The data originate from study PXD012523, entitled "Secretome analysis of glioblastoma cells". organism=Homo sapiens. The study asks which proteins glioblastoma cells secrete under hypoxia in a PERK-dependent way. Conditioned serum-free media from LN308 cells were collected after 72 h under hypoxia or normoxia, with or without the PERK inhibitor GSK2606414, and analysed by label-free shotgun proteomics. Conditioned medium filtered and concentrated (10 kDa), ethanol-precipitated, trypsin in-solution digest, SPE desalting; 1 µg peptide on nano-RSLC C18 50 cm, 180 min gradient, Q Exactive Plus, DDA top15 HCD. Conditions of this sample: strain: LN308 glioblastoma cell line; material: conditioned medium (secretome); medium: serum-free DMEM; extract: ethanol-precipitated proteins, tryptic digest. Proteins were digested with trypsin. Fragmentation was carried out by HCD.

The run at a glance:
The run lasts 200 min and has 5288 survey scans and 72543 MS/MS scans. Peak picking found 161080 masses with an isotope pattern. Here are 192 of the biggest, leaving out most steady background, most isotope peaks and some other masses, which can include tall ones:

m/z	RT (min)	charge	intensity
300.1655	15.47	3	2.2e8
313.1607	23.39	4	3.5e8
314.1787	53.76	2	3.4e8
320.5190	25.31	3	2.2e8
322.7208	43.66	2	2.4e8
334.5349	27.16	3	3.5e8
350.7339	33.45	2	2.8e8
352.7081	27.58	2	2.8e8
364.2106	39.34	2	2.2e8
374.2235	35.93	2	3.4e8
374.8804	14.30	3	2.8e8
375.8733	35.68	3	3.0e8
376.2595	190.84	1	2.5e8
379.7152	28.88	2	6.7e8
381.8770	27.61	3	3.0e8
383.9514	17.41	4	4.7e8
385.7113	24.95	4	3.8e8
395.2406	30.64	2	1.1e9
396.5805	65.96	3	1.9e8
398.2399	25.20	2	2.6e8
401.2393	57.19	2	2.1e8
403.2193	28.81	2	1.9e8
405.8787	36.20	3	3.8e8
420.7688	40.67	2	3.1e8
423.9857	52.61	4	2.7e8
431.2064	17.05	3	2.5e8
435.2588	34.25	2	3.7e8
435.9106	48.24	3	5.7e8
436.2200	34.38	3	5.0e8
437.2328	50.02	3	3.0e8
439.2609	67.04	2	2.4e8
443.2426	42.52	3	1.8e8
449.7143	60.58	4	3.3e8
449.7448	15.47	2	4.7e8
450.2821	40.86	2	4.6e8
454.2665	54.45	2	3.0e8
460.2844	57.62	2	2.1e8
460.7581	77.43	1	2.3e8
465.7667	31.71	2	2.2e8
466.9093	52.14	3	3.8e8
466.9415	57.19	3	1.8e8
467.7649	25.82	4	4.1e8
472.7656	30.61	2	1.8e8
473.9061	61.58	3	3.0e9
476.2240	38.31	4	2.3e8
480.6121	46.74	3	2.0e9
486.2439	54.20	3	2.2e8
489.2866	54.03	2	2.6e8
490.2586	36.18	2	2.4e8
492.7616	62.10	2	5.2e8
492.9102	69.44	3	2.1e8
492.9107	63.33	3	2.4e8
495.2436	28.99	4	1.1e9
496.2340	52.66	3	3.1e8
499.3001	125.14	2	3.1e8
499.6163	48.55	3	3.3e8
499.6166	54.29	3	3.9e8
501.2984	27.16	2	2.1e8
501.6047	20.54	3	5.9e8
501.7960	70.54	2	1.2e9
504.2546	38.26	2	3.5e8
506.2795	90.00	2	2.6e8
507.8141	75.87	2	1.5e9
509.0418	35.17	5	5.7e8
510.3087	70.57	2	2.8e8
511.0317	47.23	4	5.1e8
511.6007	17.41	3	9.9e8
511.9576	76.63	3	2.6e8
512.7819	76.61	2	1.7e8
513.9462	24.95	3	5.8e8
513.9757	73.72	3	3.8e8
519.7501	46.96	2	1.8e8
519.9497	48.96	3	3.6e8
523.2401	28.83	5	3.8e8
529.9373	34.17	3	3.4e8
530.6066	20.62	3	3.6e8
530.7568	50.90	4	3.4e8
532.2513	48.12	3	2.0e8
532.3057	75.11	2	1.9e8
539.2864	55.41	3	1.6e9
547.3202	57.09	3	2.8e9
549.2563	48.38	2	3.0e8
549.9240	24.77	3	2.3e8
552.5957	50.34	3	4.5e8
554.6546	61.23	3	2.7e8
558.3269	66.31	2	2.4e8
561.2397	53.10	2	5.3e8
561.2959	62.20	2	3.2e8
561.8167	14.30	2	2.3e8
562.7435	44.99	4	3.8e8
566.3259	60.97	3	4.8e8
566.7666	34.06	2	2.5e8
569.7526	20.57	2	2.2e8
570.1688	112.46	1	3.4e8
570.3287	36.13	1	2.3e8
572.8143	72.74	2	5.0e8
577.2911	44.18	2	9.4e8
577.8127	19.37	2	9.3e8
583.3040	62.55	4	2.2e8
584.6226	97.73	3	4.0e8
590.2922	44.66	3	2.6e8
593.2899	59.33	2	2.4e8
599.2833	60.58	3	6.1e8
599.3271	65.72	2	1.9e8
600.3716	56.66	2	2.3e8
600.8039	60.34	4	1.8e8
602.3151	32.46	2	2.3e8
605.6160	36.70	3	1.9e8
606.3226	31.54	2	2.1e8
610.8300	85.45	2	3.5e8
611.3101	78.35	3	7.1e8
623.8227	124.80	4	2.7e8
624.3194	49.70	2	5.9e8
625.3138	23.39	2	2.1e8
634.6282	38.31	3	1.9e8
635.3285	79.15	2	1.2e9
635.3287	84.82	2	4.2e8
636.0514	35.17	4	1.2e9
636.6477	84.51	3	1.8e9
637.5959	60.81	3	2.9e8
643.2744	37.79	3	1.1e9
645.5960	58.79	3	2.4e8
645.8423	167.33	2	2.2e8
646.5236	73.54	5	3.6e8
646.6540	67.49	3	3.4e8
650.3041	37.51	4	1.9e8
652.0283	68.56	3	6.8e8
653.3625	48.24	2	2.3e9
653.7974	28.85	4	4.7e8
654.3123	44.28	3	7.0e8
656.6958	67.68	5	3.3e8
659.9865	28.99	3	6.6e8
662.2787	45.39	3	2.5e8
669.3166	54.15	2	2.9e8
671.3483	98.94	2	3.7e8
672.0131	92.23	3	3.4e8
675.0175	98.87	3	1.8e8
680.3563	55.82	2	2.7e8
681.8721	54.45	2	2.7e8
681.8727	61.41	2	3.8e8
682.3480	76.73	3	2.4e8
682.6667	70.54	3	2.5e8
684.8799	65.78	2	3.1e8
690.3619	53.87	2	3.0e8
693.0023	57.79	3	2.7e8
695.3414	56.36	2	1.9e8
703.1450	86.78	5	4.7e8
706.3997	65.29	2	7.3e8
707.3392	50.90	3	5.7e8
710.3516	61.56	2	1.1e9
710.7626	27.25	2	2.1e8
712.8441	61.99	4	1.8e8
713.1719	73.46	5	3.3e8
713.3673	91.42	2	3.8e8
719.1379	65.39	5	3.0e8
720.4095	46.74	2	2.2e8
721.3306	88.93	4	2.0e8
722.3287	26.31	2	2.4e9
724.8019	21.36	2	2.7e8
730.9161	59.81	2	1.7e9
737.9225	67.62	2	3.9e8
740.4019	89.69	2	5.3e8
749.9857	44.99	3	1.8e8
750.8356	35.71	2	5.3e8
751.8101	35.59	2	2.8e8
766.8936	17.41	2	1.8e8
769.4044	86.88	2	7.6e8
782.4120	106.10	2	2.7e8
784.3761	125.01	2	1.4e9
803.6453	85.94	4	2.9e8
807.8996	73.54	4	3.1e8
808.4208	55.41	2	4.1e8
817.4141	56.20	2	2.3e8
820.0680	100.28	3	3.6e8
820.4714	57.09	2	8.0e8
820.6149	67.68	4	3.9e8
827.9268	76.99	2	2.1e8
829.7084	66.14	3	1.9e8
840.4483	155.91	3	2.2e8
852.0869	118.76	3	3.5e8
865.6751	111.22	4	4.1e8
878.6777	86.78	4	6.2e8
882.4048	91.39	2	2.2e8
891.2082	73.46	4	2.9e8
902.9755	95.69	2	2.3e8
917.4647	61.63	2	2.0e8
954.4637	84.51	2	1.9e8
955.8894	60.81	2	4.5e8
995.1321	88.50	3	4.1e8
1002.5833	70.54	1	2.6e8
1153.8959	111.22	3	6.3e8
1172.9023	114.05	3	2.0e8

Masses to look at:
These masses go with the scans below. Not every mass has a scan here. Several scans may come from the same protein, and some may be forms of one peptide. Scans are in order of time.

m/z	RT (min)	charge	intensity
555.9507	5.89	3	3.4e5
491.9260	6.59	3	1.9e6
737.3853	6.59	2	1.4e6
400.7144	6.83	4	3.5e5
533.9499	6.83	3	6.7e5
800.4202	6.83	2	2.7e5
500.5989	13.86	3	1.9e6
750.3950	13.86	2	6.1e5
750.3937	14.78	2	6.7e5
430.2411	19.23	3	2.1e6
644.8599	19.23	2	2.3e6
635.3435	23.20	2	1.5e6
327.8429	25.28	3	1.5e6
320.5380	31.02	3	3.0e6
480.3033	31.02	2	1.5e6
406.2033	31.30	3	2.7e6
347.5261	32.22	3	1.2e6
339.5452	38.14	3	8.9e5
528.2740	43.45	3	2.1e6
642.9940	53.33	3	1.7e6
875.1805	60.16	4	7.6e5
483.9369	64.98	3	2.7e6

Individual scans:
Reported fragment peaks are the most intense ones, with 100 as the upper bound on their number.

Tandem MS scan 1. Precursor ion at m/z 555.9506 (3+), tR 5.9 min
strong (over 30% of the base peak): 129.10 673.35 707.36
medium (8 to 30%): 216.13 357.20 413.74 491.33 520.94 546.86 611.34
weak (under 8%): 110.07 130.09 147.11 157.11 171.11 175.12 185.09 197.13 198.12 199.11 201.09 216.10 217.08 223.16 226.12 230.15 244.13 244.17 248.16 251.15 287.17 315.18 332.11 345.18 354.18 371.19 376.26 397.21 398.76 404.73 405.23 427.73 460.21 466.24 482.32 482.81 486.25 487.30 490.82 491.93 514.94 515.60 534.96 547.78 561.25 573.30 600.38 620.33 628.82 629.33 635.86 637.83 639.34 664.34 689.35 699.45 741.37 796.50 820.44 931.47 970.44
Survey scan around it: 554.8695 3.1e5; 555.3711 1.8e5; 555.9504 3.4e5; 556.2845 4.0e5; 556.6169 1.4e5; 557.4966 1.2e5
Peptide call: SKAELM[Carbamidomethyl]EISEDKTK (tentative) or SKAE[Carbamidomethyl]LMEISEDKTK (doubtful)
Source protein: Lupus La protein (SSB, P05455), if the peptide is right
Annotation (first sequence):
| m/z | ion |
|---|---|
| 129.10 | y1-H2O |
| 130.09 | y1-NH3 |
| 147.11 | y1 |
| 198.12 | b2-H2O |
| 199.11 | b2-NH3 |
| 216.13 | b2 |
| 230.15 | y2-H2O |
| 248.16 | y2 |
| 287.17 | b3 |
| 332.11 | internal-SED |
| 345.18 | y6-H2O^2+ |
| 354.18 | y6^2+ |
| 376.26 | y3 |
| 460.21 | internal-SEDK |
| 466.24 | y8-H2O^2+ |
| 620.33 | y5 |
| 689.35 | y6-H2O |
| 707.36 | y6 |
| 820.44 | y7 |
| 931.47 | y8-H2O |

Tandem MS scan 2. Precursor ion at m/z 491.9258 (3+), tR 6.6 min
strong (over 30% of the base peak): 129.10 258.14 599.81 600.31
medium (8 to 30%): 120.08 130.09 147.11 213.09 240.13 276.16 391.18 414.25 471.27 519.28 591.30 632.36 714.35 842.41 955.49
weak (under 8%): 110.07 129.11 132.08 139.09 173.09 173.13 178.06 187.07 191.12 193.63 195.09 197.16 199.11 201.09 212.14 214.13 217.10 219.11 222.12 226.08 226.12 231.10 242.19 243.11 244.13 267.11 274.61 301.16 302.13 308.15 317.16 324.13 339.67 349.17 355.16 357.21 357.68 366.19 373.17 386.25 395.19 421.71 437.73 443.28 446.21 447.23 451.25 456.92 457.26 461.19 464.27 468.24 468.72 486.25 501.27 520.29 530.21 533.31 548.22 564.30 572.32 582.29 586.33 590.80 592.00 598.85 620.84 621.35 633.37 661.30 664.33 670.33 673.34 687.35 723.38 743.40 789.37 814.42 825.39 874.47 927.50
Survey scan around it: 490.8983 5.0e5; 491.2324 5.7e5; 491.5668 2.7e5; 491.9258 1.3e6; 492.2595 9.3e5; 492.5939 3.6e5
Peptide call: RGSIGENQIKDEK (confident)
Source protein: a variant or close relative of Caldesmon (CALD1, Q05682)
Annotation:
| m/z | ion |
|---|---|
| 129.10 | y1-H2O |
| 129.11 | a1 |
| 130.09 | y1-NH3 |
| 147.11 | y1 |
| 187.07 | internal-GE |
| 214.13 | b2 |
| 242.19 | internal-IK |
| 243.11 | internal-NQ |
| 244.13 | internal-KD |
| 258.14 | y2-H2O |
| 276.16 | y2 |
| 301.16 | b3 |
| 349.17 | b7-NH3^2+ |
| 357.21 | internal-IKD |
| 357.68 | b7^2+ |
| 373.17 | y3-H2O |
| 386.25 | a4 |
| 391.18 | y3 |
| 414.25 | b4 |
| 421.71 | b8^2+ |
| 437.73 | y7^2+ |
| 443.28 | a5 |
| 471.27 | b5 |
| 486.25 | parent-NH3^3+ |
| 501.27 | y4-H2O |
| 519.28 | y4 |
| 572.32 | a6 |
| 590.80 | b11-H2O^2+ |
| 591.30 | b11-NH3^2+ |
| 599.81 | b11^2+ |
| 600.31 | b6 |
| 632.36 | y5 |
| 664.33 | b12^2+ |
| 714.35 | b7 |
| 743.40 | y6-NH3 |
| 814.42 | a8 |
| 825.39 | b8-NH3 |
| 842.41 | b8 |
| 927.50 | a9 |
| 955.49 | b9 |

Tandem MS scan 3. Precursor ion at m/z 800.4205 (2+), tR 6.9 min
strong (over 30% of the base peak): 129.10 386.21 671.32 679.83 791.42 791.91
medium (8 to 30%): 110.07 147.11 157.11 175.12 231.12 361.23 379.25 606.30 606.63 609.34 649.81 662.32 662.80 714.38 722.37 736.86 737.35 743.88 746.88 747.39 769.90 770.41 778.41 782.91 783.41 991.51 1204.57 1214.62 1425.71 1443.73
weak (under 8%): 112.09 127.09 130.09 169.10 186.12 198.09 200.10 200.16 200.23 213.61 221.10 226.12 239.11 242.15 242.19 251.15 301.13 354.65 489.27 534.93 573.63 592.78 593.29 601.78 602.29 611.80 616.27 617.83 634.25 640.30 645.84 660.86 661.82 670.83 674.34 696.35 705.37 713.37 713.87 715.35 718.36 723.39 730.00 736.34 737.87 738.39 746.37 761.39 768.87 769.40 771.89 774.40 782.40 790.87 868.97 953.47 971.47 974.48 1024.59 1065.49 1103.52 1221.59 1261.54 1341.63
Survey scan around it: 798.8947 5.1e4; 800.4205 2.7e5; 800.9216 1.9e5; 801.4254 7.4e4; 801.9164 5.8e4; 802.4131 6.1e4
Peptide call: LKHTENTFSRPGGR (confident)
Source protein: Caldesmon (CALD1, Q05682)
Annotation:
| m/z | ion |
|---|---|
| 110.07 | imm. H |
| 112.09 | imm. R-NH3 |
| 157.11 | y1-H2O |
| 175.12 | y1 |
| 221.10 | internal-HT-H2O |
| 239.11 | internal-HT |
| 242.19 | b2 |
| 361.23 | b3-H2O |
| 379.25 | b3 |
| 386.21 | y4 |
| 602.29 | y11-H2O^2+ |
| 609.34 | b5 |
| 670.83 | y12-H2O^2+ |
| 671.32 | y12-NH3^2+ |
| 679.83 | y12^2+ |
| 705.37 | b6-H2O |
| 713.37 | b13^2+ |
| 713.87 | b13^2+ iso1 |
| 723.39 | b6 |
| 743.88 | y13^2+ |
| 791.42 | parent-H2O^2+ |
| 791.91 | parent-NH3^2+ |
| 953.47 | b8-H2O |
| 974.48 | y9-NH3 |
| 991.51 | y9 |
| 1103.52 | y10-NH3 |
| 1204.57 | y11-NH3 |
| 1214.62 | b10 |
| 1221.59 | y11 |
| 1341.63 | y12-NH3 |
| 1425.71 | b13 |

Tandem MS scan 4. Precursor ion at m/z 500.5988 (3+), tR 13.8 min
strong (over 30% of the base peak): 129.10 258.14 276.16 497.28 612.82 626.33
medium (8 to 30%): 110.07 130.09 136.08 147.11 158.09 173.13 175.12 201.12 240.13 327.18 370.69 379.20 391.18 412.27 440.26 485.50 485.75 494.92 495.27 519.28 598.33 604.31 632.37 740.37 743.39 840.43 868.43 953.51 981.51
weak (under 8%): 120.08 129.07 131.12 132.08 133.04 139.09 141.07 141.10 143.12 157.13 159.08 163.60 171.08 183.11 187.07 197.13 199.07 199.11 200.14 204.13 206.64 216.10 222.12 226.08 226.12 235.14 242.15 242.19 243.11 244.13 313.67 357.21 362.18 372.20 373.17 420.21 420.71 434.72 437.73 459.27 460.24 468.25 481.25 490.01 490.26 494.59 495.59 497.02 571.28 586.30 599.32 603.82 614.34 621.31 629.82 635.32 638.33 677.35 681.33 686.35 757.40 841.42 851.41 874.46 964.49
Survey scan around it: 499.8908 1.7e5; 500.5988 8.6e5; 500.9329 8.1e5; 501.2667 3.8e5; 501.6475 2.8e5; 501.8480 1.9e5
Compared with scan 2, this peptide measures about 26.02 Da heavier. Shared peaks include that scan's y1, y2, y3, y4, y5 and y7^2+. Moved by the same mass: scan 2's b3 to 327.18, b4 to 440.26, b5 to 497.28, b6 to 626.33, b7 to 740.37.
Peptide call: [Delta:H(2)C(2)]-RGSIGENQIKDEK (tentative)
Source protein: a variant or close relative of Caldesmon (CALD1, Q05682), if the peptide is right
Annotation:
| m/z | ion |
|---|---|
| 129.10 | y1-H2O |
| 130.09 | y1-NH3 |
| 147.11 | y1 |
| 159.08 | internal-GE-CO |
| 173.13 | internal-SI-CO |
| 183.11 | internal-SI-H2O |
| 187.07 | internal-GE |
| 201.12 | internal-SI |
| 242.15 | internal-QI |
| 242.19 | internal-IK |
| 243.11 | internal-NQ |
| 244.13 | internal-KD |
| 258.14 | y2-H2O |
| 276.16 | y2 |
| 313.67 | b6^2+ |
| 327.18 | b3 |
| 357.21 | internal-IKD |
| 362.18 | b7-NH3^2+ |
| 370.69 | b7^2+ |
| 372.20 | y6-NH3^2+ |
| 373.17 | y3-H2O |
| 391.18 | y3 |
| 412.27 | a4 |
| 434.72 | b8^2+ |
| 437.73 | y7^2+ |
| 440.26 | b4 |
| 494.59 | parent-H2O^3+ |
| 494.92 | parent-NH3^3+ |
| 497.28 | b5 |
| 519.28 | y4 |
| 598.33 | a6 |
| 603.82 | b11-H2O^2+ |
| 604.31 | b11-NH3^2+ |
| 612.82 | b11^2+ |
| 626.33 | b6 |
| 632.37 | y5 |
| 677.35 | b12^2+ |
| 740.37 | b7 |
| 743.39 | y6-NH3 |
| 840.43 | a8 |
| 851.41 | b8-NH3 |
| 868.43 | b8 |
| 874.46 | y7 |
| 953.51 | a9 |
| 964.49 | b9-NH3 |
| 981.51 | b9 |

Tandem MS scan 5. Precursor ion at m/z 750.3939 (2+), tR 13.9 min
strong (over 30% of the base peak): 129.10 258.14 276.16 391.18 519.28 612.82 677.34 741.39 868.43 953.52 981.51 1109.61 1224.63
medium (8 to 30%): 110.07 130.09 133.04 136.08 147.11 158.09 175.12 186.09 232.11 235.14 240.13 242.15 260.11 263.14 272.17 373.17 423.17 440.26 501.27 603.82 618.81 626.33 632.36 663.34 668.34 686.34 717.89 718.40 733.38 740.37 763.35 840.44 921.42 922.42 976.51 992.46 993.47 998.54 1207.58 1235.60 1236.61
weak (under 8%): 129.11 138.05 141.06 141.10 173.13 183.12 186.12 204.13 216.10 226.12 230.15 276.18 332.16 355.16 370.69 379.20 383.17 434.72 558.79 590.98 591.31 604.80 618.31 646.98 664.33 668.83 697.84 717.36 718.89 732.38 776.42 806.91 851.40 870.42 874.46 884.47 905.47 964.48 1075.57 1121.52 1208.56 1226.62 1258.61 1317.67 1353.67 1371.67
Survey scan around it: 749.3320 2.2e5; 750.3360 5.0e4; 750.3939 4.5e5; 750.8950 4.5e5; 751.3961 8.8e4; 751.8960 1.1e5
Compared with scan 2, this peptide measures about 26.02 Da heavier. The peaks in common include scan 2's y1, y2, y3, y4 and y5. Moved by the same mass, divided by the ion's charge: scan 2's b4 to 440.26, b6 to 626.33, b7 to 740.37, b7^2+ to 370.69, b8 to 868.43.
Peptide call: [Delta:H(2)C(2)]-RGSIGENQIKDEK (tentative)
Source protein: a variant or close relative of Caldesmon (CALD1, Q05682), if the peptide is right
Annotation:
| m/z | ion |
|---|---|
| 129.10 | y1-H2O |
| 130.09 | y1-NH3 |
| 147.11 | y1 |
| 183.12 | b1 |
| 242.15 | internal-QI |
| 258.14 | y2-H2O |
| 276.16 | y2 |
| 370.69 | b7^2+ |
| 373.17 | y3-H2O |
| 391.18 | y3 |
| 434.72 | b8^2+ |
| 440.26 | b4 |
| 501.27 | y4-H2O |
| 519.28 | y4 |
| 603.82 | b11-H2O^2+ |
| 612.82 | b11^2+ |
| 626.33 | b6 |
| 632.36 | y5 |
| 668.34 | b12-H2O^2+ |
| 668.83 | b12-NH3^2+ |
| 677.34 | b12^2+ |
| 740.37 | b7 |
| 741.39 | parent-H2O^2+ |
| 851.40 | b8-NH3 |
| 868.43 | b8 |
| 874.46 | y7 |
| 953.52 | a9 |
| 964.48 | b9-NH3 |
| 981.51 | b9 |
| 1109.61 | b10 |
| 1224.63 | b11 |
| 1317.67 | y12 |
| 1353.67 | b12 |

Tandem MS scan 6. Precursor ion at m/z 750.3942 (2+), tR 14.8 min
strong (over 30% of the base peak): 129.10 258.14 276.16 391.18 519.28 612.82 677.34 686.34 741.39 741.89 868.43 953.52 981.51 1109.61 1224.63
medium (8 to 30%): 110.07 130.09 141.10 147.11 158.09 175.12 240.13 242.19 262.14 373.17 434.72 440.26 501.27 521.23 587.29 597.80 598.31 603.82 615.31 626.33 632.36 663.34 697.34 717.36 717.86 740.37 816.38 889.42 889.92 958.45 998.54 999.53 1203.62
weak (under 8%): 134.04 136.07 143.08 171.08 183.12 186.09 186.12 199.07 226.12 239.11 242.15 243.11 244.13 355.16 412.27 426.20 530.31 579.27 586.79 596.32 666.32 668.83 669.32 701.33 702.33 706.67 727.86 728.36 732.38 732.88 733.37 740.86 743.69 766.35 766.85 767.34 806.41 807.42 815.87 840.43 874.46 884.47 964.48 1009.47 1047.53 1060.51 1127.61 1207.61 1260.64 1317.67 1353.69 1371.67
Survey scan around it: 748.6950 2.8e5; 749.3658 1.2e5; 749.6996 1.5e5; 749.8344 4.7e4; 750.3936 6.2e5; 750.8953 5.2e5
Against scan 2, this peptide measures about 26.02 Da heavier. The peaks in common include that scan's y1, y2, y3, y4 and y5. Moved by the same mass, divided by the ion's charge: that scan's b4 to 440.26, b6 to 626.33, b7 to 740.37, b8 to 868.43, b8^2+ to 434.72.
Peptide call: [Delta:H(2)C(2)]-RGSIGENQIKDEK (leaning)
Source protein: a variant or close relative of Caldesmon (CALD1, Q05682), if the peptide is right
Annotation:
| m/z | ion |
|---|---|
| 129.10 | y1-H2O |
| 130.09 | y1-NH3 |
| 147.11 | y1 |
| 183.12 | b1 |
| 242.15 | internal-QI |
| 242.19 | internal-IK |
| 243.11 | internal-NQ |
| 244.13 | internal-KD |
| 258.14 | y2-H2O |
| 276.16 | y2 |
| 373.17 | y3-H2O |
| 391.18 | y3 |
| 412.27 | a4 |
| 426.20 | b8-NH3^2+ |
| 434.72 | b8^2+ |
| 440.26 | b4 |
| 501.27 | y4-H2O |
| 519.28 | y4 |
| 603.82 | b11-H2O^2+ |
| 612.82 | b11^2+ |
| 626.33 | b6 |
| 632.36 | y5 |
| 668.83 | b12-NH3^2+ |
| 677.34 | b12^2+ |
| 740.37 | b7 |
| 741.39 | parent-H2O^2+ |
| 741.89 | parent-NH3^2+ |
| 840.43 | a8 |
| 868.43 | b8 |
| 874.46 | y7 |
| 953.52 | a9 |
| 964.48 | b9-NH3 |
| 981.51 | b9 |
| 1109.61 | b10 |
| 1207.61 | b11-NH3 |
| 1224.63 | b11 |
| 1260.64 | y11 |
| 1317.67 | y12 |
| 1353.69 | b12 |

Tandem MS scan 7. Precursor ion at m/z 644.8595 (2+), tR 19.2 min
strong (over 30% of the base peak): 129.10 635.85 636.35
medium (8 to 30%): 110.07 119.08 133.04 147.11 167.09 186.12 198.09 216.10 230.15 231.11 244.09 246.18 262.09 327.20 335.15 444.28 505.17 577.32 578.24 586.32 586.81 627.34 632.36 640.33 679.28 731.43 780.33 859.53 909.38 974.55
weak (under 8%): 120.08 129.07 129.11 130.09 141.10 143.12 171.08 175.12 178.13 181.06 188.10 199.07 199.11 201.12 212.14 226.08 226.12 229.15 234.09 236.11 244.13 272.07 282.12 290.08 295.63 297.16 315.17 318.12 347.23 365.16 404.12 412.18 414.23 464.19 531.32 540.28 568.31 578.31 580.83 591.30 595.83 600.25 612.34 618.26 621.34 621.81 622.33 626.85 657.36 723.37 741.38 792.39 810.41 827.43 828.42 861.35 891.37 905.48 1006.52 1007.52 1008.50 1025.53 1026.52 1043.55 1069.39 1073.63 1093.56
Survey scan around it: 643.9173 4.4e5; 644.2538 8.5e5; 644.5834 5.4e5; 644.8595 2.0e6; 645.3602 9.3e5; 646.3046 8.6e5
Peptide call: QSVDKVTSPTKV (confident)
Source protein: Caldesmon (CALD1, Q05682)
Annotation:
| m/z | ion |
|---|---|
| 188.10 | a2 |
| 198.09 | b2-H2O |
| 199.07 | b2-NH3 |
| 216.10 | b2 |
| 229.15 | y2-NH3 |
| 246.18 | y2 |
| 297.16 | b3-H2O |
| 315.17 | b3 |
| 327.20 | internal-PTK |
| 347.23 | y3 |
| 412.18 | b4-H2O |
| 414.23 | internal-SPTK |
| 444.28 | y4 |
| 531.32 | y5 |
| 540.28 | b5-H2O |
| 577.32 | b11-H2O^2+ |
| 580.83 | y11^2+ |
| 586.32 | b11^2+ |
| 632.36 | y6 |
| 635.85 | parent-H2O^2+ |
| 636.35 | parent-NH3^2+ |
| 640.33 | b6-NH3 |
| 657.36 | b6 |
| 731.43 | y7 |
| 741.38 | b7-NH3 |
| 827.43 | b8-H2O |
| 859.53 | y8 |
| 974.55 | y9 |
| 1025.53 | b10-H2O |
| 1073.63 | y10 |

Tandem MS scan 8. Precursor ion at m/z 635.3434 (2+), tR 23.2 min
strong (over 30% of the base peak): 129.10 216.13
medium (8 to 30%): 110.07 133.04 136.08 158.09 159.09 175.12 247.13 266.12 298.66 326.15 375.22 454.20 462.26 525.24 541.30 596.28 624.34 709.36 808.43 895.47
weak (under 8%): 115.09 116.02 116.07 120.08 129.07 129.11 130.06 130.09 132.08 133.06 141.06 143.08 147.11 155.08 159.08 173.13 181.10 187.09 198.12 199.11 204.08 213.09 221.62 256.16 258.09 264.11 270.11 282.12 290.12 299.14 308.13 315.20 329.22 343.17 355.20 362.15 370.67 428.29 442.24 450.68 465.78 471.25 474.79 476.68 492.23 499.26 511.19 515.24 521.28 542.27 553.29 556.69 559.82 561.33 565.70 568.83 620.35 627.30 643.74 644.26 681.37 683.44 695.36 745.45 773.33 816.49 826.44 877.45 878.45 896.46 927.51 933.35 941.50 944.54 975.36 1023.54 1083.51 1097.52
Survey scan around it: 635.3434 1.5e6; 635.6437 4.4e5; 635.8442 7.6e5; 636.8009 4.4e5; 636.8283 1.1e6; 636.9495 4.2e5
Peptide call: STHQAAIVSKID (confident)
Source protein: Caldesmon (CALD1, Q05682)
Annotation:
| m/z | ion |
|---|---|
| 110.07 | imm. H |
| 247.13 | y2 |
| 256.16 | internal-AAI |
| 308.13 | b3-H2O |
| 315.20 | internal-VSK |
| 326.15 | b3 |
| 329.22 | internal-SKI |
| 375.22 | y3 |
| 428.29 | internal-IVSK |
| 454.20 | b4 |
| 462.26 | y4 |
| 525.24 | b5 |
| 541.30 | y10^2+ |
| 559.82 | b11-H2O^2+ |
| 561.33 | y5 |
| 568.83 | b11^2+ |
| 596.28 | b6 |
| 681.37 | a7 |
| 709.36 | b7 |
| 745.45 | y7 |
| 808.43 | b8 |
| 816.49 | y8 |
| 877.45 | b9-H2O |
| 878.45 | b9-NH3 |
| 895.47 | b9 |
| 927.51 | y9-NH3 |
| 944.54 | y9 |

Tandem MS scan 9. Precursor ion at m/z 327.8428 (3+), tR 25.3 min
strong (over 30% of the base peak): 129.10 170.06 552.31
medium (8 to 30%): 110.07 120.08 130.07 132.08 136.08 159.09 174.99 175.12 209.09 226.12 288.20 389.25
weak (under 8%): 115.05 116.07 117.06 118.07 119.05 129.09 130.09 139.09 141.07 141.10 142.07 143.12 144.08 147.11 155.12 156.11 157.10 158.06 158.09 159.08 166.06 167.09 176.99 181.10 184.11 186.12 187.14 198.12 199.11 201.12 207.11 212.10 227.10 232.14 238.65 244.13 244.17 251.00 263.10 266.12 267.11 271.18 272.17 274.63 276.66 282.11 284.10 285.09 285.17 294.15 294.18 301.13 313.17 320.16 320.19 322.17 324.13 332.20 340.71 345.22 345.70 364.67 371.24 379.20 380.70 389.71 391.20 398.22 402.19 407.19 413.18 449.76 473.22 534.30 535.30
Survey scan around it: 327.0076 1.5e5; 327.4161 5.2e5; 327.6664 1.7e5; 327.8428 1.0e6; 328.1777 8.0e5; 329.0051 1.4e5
Peptide call: WDKYTIR (confident)
Source protein: Protein FAM50A (FAM50A, Q14320) (or a close relative)
Annotation:
| m/z | ion |
|---|---|
| 136.08 | imm. Y |
| 158.09 | y1-NH3 |
| 159.09 | imm. W |
| 175.12 | y1 |
| 186.12 | y3-H2O^2+ |
| 271.18 | y2-NH3 |
| 276.66 | y4^2+ |
| 284.10 | b2-H2O |
| 288.20 | y2 |
| 332.20 | y5-NH3^2+ |
| 340.71 | y5^2+ |
| 371.24 | y3-H2O |
| 389.25 | y3 |
| 389.71 | y6-NH3^2+ |
| 398.22 | y6^2+ |
| 407.19 | internal-DKY |
| 413.18 | b3-NH3 |
| 534.30 | y4-H2O |
| 552.31 | y4 |

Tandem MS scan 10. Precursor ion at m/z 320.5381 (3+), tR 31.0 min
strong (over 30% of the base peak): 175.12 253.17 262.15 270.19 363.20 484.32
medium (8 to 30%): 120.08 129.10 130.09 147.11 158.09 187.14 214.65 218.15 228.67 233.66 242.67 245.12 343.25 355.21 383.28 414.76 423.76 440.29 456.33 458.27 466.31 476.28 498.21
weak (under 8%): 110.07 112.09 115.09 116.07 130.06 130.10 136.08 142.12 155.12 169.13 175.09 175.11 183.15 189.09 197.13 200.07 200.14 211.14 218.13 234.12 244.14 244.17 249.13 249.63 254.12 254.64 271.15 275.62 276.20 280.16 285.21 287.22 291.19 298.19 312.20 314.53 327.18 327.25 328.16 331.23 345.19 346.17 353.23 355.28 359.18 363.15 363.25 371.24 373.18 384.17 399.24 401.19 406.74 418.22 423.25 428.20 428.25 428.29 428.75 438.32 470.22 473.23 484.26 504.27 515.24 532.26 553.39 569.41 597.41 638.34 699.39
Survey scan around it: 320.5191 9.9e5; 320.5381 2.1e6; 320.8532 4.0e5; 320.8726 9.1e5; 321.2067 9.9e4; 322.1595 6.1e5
Peptide call: IRITLTSR (confident)
Source protein: Small ribosomal subunit protein uS10 (RPS20, P60866)
Annotation:
| m/z | ion |
|---|---|
| 112.09 | imm. R-NH3 |
| 158.09 | y1-NH3 |
| 175.12 | y1 |
| 189.09 | internal-TS |
| 233.66 | b4-H2O^2+ |
| 242.67 | b4^2+ |
| 244.14 | y2-H2O |
| 245.12 | y2-NH3 |
| 253.17 | b2-NH3 |
| 262.15 | y2 |
| 270.19 | b2 |
| 280.16 | y5-H2O^2+ |
| 314.53 | parent-H2O^3+ |
| 345.19 | y3-H2O |
| 346.17 | y3-NH3 |
| 353.23 | internal-RIT-H2O |
| 355.28 | a3 |
| 363.20 | y3 |
| 371.24 | internal-RIT |
| 383.28 | b3 |
| 414.76 | y7-H2O^2+ |
| 423.76 | y7^2+ |
| 456.33 | a4 |
| 458.27 | y4-H2O |
| 466.31 | b4-H2O |
| 476.28 | y4 |
| 484.32 | b4 |
| 569.41 | a5 |
| 597.41 | b5 |

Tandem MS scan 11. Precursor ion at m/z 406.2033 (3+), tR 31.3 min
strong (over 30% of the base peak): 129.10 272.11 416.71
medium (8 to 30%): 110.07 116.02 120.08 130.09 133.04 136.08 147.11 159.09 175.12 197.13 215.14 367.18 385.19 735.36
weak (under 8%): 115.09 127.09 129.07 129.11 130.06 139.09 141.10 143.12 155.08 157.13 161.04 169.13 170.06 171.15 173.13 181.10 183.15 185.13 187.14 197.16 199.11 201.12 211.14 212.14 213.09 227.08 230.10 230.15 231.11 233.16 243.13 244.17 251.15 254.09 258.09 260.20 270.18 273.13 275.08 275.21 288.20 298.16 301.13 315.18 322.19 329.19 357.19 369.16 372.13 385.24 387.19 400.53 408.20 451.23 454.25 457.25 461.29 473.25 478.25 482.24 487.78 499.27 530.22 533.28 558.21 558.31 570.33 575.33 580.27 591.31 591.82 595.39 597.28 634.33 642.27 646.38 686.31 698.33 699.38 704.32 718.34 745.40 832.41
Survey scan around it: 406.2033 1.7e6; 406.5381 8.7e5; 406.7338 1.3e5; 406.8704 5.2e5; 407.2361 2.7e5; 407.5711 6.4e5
Peptide call: C[Pyro-carbamidomethyl]KIPC[Carbamidomethyl]NWKK (leaning)
Source protein: Pleiotrophin (PTN, P21246), if the peptide is right
Annotation:
| m/z | ion |
|---|---|
| 116.02 | a1 |
| 129.10 | y1-H2O |
| 130.09 | y1-NH3 |
| 133.04 | imm. C(cam) |
| 147.11 | y1 |
| 159.09 | imm. W |
| 254.09 | b2-H2O |
| 272.11 | b2 |
| 275.21 | y2 |
| 357.19 | a3 |
| 367.18 | b3-H2O |
| 372.13 | internal-PC[Carbamidomethyl]N |
| 385.19 | b3 |
| 400.53 | parent-NH3^3+ |
| 408.20 | y6-NH3^2+ |
| 416.71 | y6^2+ |
| 454.25 | a4 |
| 461.29 | y3 |
| 473.25 | y7^2+ |
| 482.24 | b4 |
| 499.27 | internal-KIPC[Carbamidomethyl] |
| 558.21 | internal-PC[Carbamidomethyl]NW |
| 558.31 | y4-NH3 |
| 575.33 | y4 |
| 642.27 | b5 |
| 686.31 | internal-PC[Carbamidomethyl]NWK |
| 718.34 | y5-NH3 |
| 735.36 | y5 |
| 832.41 | y6 |

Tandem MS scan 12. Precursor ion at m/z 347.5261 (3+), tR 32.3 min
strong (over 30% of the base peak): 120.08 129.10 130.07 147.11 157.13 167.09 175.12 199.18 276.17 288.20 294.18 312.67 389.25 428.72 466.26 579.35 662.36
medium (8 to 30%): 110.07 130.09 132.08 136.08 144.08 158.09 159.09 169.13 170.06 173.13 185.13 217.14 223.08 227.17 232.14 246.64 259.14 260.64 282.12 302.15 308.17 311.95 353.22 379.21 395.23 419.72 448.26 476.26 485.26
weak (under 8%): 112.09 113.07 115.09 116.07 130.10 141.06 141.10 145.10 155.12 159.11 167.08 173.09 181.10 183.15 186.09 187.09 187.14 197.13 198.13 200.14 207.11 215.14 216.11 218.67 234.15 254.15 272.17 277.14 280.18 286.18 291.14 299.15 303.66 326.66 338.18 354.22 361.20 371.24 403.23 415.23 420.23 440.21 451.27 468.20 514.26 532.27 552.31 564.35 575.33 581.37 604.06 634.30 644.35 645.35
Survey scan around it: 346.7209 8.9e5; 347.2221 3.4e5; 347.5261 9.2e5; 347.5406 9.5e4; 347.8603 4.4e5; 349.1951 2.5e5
Peptide call: AIH[Carbamidomethyl]SWLTR (fairly confident)
Source protein: Proteasome subunit beta type-4 (PSMB4, P28070)
Annotation:
| m/z | ion |
|---|---|
| 110.07 | imm. H |
| 112.09 | imm. R-NH3 |
| 157.13 | a2 |
| 158.09 | y1-NH3 |
| 159.09 | imm. W |
| 175.12 | y1 |
| 185.13 | b2 |
| 259.14 | y2-NH3 |
| 276.17 | y2 |
| 326.66 | b5^2+ |
| 361.20 | b3-H2O |
| 371.24 | y3-H2O |
| 379.21 | b3 |
| 389.25 | y3 |
| 419.72 | y6-H2O^2+ |
| 428.72 | y6^2+ |
| 468.20 | internal-H[Carbamidomethyl]SW |
| 476.26 | y7-H2O^2+ |
| 485.26 | y7^2+ |
| 575.33 | y4 |
| 634.30 | b5-H2O |
| 644.35 | y5-H2O |
| 662.36 | y5 |

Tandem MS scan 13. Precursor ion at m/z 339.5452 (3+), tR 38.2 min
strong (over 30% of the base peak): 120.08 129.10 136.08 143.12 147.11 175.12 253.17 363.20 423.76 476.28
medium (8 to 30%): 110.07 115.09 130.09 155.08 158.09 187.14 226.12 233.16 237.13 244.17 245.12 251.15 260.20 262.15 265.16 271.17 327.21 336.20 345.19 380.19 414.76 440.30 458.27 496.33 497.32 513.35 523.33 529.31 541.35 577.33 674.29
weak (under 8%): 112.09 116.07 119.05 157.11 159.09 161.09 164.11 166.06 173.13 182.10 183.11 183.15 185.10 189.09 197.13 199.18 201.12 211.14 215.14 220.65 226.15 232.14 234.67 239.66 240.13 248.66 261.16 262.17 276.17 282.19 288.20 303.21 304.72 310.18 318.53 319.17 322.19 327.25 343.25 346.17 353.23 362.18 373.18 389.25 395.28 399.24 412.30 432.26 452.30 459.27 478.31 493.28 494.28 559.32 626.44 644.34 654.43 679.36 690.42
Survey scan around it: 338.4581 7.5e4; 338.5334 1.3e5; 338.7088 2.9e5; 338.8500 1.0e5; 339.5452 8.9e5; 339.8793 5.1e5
Against scan 10, the neutral mass is about 57.02 Da heavier. Recurring here: scan 10's y1, y2, y3, y4 and y7^2+. Shifted by that mass, divided by the ion's charge: scan 10's b2 to 327.21, b3 to 440.30, b4 to 541.35, b4^2+ to 271.17, b5 to 654.43.
Peptide call: [Carbamidomethyl]-IRITLTSR (fairly confident)
Source protein: Small ribosomal subunit protein uS10 (RPS20, P60866)
Annotation:
| m/z | ion |
|---|---|
| 112.09 | imm. R-NH3 |
| 143.12 | a1 |
| 157.11 | y1-H2O |
| 158.09 | y1-NH3 |
| 161.09 | internal-TS-CO |
| 164.11 | b2^2+ |
| 175.12 | y1 |
| 182.10 | y3^2+ |
| 187.14 | internal-IT-CO |
| 189.09 | internal-TS |
| 197.13 | internal-IT-H2O |
| 215.14 | internal-IT |
| 220.65 | b3^2+ |
| 245.12 | y2-NH3 |
| 262.15 | y2 |
| 262.17 | b4-H2O^2+ |
| 271.17 | b4^2+ |
| 327.21 | b2 |
| 345.19 | y3-H2O |
| 346.17 | y3-NH3 |
| 363.20 | y3 |
| 412.30 | a3 |
| 414.76 | y7-H2O^2+ |
| 423.76 | y7^2+ |
| 440.30 | b3 |
| 458.27 | y4-H2O |
| 476.28 | y4 |
| 513.35 | a4 |
| 523.33 | b4-H2O |
| 541.35 | b4 |
| 559.32 | y5-H2O |
| 577.33 | y5 |
| 626.44 | a5 |
| 654.43 | b5 |
| 690.42 | y6 |

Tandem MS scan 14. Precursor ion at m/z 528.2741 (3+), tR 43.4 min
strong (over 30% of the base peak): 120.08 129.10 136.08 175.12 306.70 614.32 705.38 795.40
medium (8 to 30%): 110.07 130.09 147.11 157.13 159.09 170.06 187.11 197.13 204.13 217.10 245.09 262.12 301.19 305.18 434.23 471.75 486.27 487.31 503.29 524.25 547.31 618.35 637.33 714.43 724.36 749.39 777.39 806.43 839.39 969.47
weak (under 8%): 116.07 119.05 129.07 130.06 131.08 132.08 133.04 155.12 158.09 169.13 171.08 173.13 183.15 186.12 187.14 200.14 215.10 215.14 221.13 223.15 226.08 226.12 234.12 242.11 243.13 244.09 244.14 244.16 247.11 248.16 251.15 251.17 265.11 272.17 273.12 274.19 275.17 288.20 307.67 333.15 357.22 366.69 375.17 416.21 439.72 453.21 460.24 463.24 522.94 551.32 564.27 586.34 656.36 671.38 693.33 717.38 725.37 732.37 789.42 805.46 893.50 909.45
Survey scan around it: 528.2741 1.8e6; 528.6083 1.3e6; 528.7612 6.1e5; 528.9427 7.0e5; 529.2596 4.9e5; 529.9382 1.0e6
Peptide call: SRLEQYTSAIEGTK (confident)
Source protein: Caldesmon (CALD1, Q05682)
Annotation:
| m/z | ion |
|---|---|
| 116.07 | y2-NH3^2+ |
| 129.10 | y1-H2O |
| 130.09 | y1-NH3 |
| 136.08 | imm. Y |
| 147.11 | y1 |
| 244.14 | b2 |
| 248.16 | y2 |
| 305.18 | y3 |
| 307.67 | b5^2+ |
| 357.22 | b3 |
| 416.21 | y4-H2O |
| 434.23 | y4 |
| 439.72 | b7^2+ |
| 486.27 | b4 |
| 547.31 | y5 |
| 614.32 | b5 |
| 618.35 | y6 |
| 705.38 | y7 |
| 749.39 | a6 |
| 777.39 | b6 |
| 806.43 | y8 |

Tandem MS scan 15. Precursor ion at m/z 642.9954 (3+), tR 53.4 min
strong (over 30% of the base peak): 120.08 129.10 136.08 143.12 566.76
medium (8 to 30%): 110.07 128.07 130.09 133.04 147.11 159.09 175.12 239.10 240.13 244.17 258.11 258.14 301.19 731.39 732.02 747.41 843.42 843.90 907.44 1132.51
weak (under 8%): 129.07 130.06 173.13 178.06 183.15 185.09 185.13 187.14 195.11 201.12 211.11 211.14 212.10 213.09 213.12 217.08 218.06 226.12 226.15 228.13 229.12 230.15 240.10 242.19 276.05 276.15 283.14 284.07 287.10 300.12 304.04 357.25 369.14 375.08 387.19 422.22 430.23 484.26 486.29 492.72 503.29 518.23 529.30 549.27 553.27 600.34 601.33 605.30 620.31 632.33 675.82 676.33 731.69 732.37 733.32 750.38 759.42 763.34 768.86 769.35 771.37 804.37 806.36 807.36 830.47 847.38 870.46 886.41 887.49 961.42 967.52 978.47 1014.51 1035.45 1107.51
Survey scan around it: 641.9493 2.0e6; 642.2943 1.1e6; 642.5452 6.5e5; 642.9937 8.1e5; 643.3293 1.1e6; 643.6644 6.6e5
Peptide call: IKGC[Carbamidomethyl]WDSIHVVEVQEK (confident)
Source protein: F-actin-capping protein subunit beta (CAPZB, P47756)
Annotation:
| m/z | ion |
|---|---|
| 110.07 | imm. H |
| 129.10 | y1-H2O |
| 130.09 | y1-NH3 |
| 133.04 | imm. C(cam) |
| 147.11 | y1 |
| 159.09 | imm. W |
| 242.19 | b2 |
| 258.14 | y2-H2O |
| 276.15 | y2 |
| 387.19 | y3-NH3 |
| 484.26 | y8^2+ |
| 503.29 | y4 |
| 549.27 | b9^2+ |
| 605.30 | y15^3+ |
| 632.33 | y5 |
| 731.39 | y6 |
| 830.47 | y7 |
| 843.42 | y14^2+ |
| 847.38 | b7 |
| 907.44 | y15^2+ |
| 967.52 | y8 |

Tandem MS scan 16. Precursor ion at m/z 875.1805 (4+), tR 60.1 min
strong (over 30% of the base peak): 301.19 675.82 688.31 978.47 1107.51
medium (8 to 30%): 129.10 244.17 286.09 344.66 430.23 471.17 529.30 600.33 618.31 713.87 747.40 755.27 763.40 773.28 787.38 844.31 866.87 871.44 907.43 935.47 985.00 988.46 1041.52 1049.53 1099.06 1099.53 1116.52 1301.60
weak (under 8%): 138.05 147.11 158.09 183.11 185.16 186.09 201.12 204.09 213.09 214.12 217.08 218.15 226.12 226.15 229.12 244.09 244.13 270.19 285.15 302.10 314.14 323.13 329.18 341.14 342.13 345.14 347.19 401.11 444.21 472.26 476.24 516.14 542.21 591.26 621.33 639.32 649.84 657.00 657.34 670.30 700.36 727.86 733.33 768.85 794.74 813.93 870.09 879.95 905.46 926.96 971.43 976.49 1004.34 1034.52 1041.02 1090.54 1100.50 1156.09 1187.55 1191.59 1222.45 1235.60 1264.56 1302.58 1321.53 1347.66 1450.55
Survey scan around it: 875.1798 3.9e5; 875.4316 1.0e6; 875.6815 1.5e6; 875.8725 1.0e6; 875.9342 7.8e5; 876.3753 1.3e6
Peptide call: LRQKQEEESLGQVTDQVEVNAQNSVPDEEAK (confident)
Source protein: Caldesmon (CALD1, Q05682)
Annotation:
| m/z | ion |
|---|---|
| 129.10 | y1-H2O |
| 147.11 | y1 |
| 158.09 | internal-GQ-CO |
| 186.09 | internal-GQ |
| 201.12 | y2-NH3 |
| 213.09 | internal-PD |
| 214.12 | internal-VN |
| 217.08 | internal-ES |
| 218.15 | y2 |
| 229.12 | internal-VE |
| 244.09 | internal-DQ |
| 270.19 | b2 |
| 285.15 | internal-GQV |
| 314.14 | internal-NAQ |
| 329.18 | y3-H2O |
| 342.13 | internal-PDE |
| 344.66 | y6^2+ |
| 345.14 | internal-TDQ |
| 347.19 | y3 |
| 444.21 | internal-QVTD |
| 471.17 | internal-PDEE |
| 476.24 | y4 |
| 542.21 | internal-PDEEA |
| 591.26 | y5 |
| 621.33 | b10^2+ |
| 649.84 | b11^2+ |
| 657.00 | b17^3+ |
| 657.34 | b17^3+ iso1 |
| 670.30 | y6-H2O |
| 688.31 | y6 |
| 713.87 | b12^2+ |
| 763.40 | b13^2+ |
| 787.38 | y7 |
| 794.74 | b21^3+ |
| 813.93 | b14^2+ |
| 871.44 | b15^2+ |
| 926.96 | b16-NH3^2+ |
| 935.47 | b16^2+ |
| 971.43 | y9-NH3 |
| 976.49 | b17-NH3^2+ |
| 985.00 | b17^2+ |
| 988.46 | y9 |
| 1041.02 | b18-NH3^2+ |
| 1041.52 | b8 |
| 1049.53 | b18^2+ |
| 1090.54 | b19-NH3^2+ |
| 1099.06 | b19^2+ |
| 1116.52 | y10 |
| 1156.09 | b20^2+ |
| 1187.55 | y11 |
| 1191.59 | b21^2+ |
| 1301.60 | y12 |
| 1347.66 | b24-NH3^2+ |

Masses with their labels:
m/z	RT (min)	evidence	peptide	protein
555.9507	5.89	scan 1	SKAELM[Carbamidomethyl]EISEDKTK (uncertain)	SSB, if the peptide is right
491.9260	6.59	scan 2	RGSIGENQIKDEK	a variant or close relative of CALD1
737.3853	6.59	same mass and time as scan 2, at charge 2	RGSIGENQIKDEK	a variant or close relative of CALD1
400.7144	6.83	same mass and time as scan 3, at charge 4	LKHTENTFSRPGGR	CALD1
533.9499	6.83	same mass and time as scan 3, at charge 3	LKHTENTFSRPGGR	CALD1
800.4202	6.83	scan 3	LKHTENTFSRPGGR	CALD1
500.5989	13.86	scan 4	[Delta:H(2)C(2)]-RGSIGENQIKDEK (uncertain)	a variant or close relative of CALD1, if the peptide is right
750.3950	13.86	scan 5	[Delta:H(2)C(2)]-RGSIGENQIKDEK (uncertain)	a variant or close relative of CALD1, if the peptide is right
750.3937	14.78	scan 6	[Delta:H(2)C(2)]-RGSIGENQIKDEK (uncertain)	a variant or close relative of CALD1, if the peptide is right
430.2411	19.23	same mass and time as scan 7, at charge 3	QSVDKVTSPTKV	CALD1
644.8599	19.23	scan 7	QSVDKVTSPTKV	CALD1
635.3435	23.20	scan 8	STHQAAIVSKID	CALD1
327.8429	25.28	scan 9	WDKYTIR	FAM50A (or a close relative)
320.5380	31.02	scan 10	IRITLTSR	RPS20
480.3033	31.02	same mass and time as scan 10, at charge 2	IRITLTSR	RPS20
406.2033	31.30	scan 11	C[Pyro-carbamidomethyl]KIPC[Carbamidomethyl]NWKK (uncertain)	PTN, if the peptide is right
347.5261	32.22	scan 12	AIH[Carbamidomethyl]SWLTR	PSMB4
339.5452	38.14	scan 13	[Carbamidomethyl]-IRITLTSR	RPS20
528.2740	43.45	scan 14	SRLEQYTSAIEGTK	CALD1
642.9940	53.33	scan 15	IKGC[Carbamidomethyl]WDSIHVVEVQEK	CAPZB
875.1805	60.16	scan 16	LRQKQEEESLGQVTDQVEVNAQNSVPDEEAK	CALD1
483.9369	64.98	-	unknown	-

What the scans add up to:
- Scans 2, 3, 7, 8, 14 and 16: 6 peptides of Caldesmon (CALD1, Q05682) or of its close relatives. Scans 4, 5 and 6 may belong here too.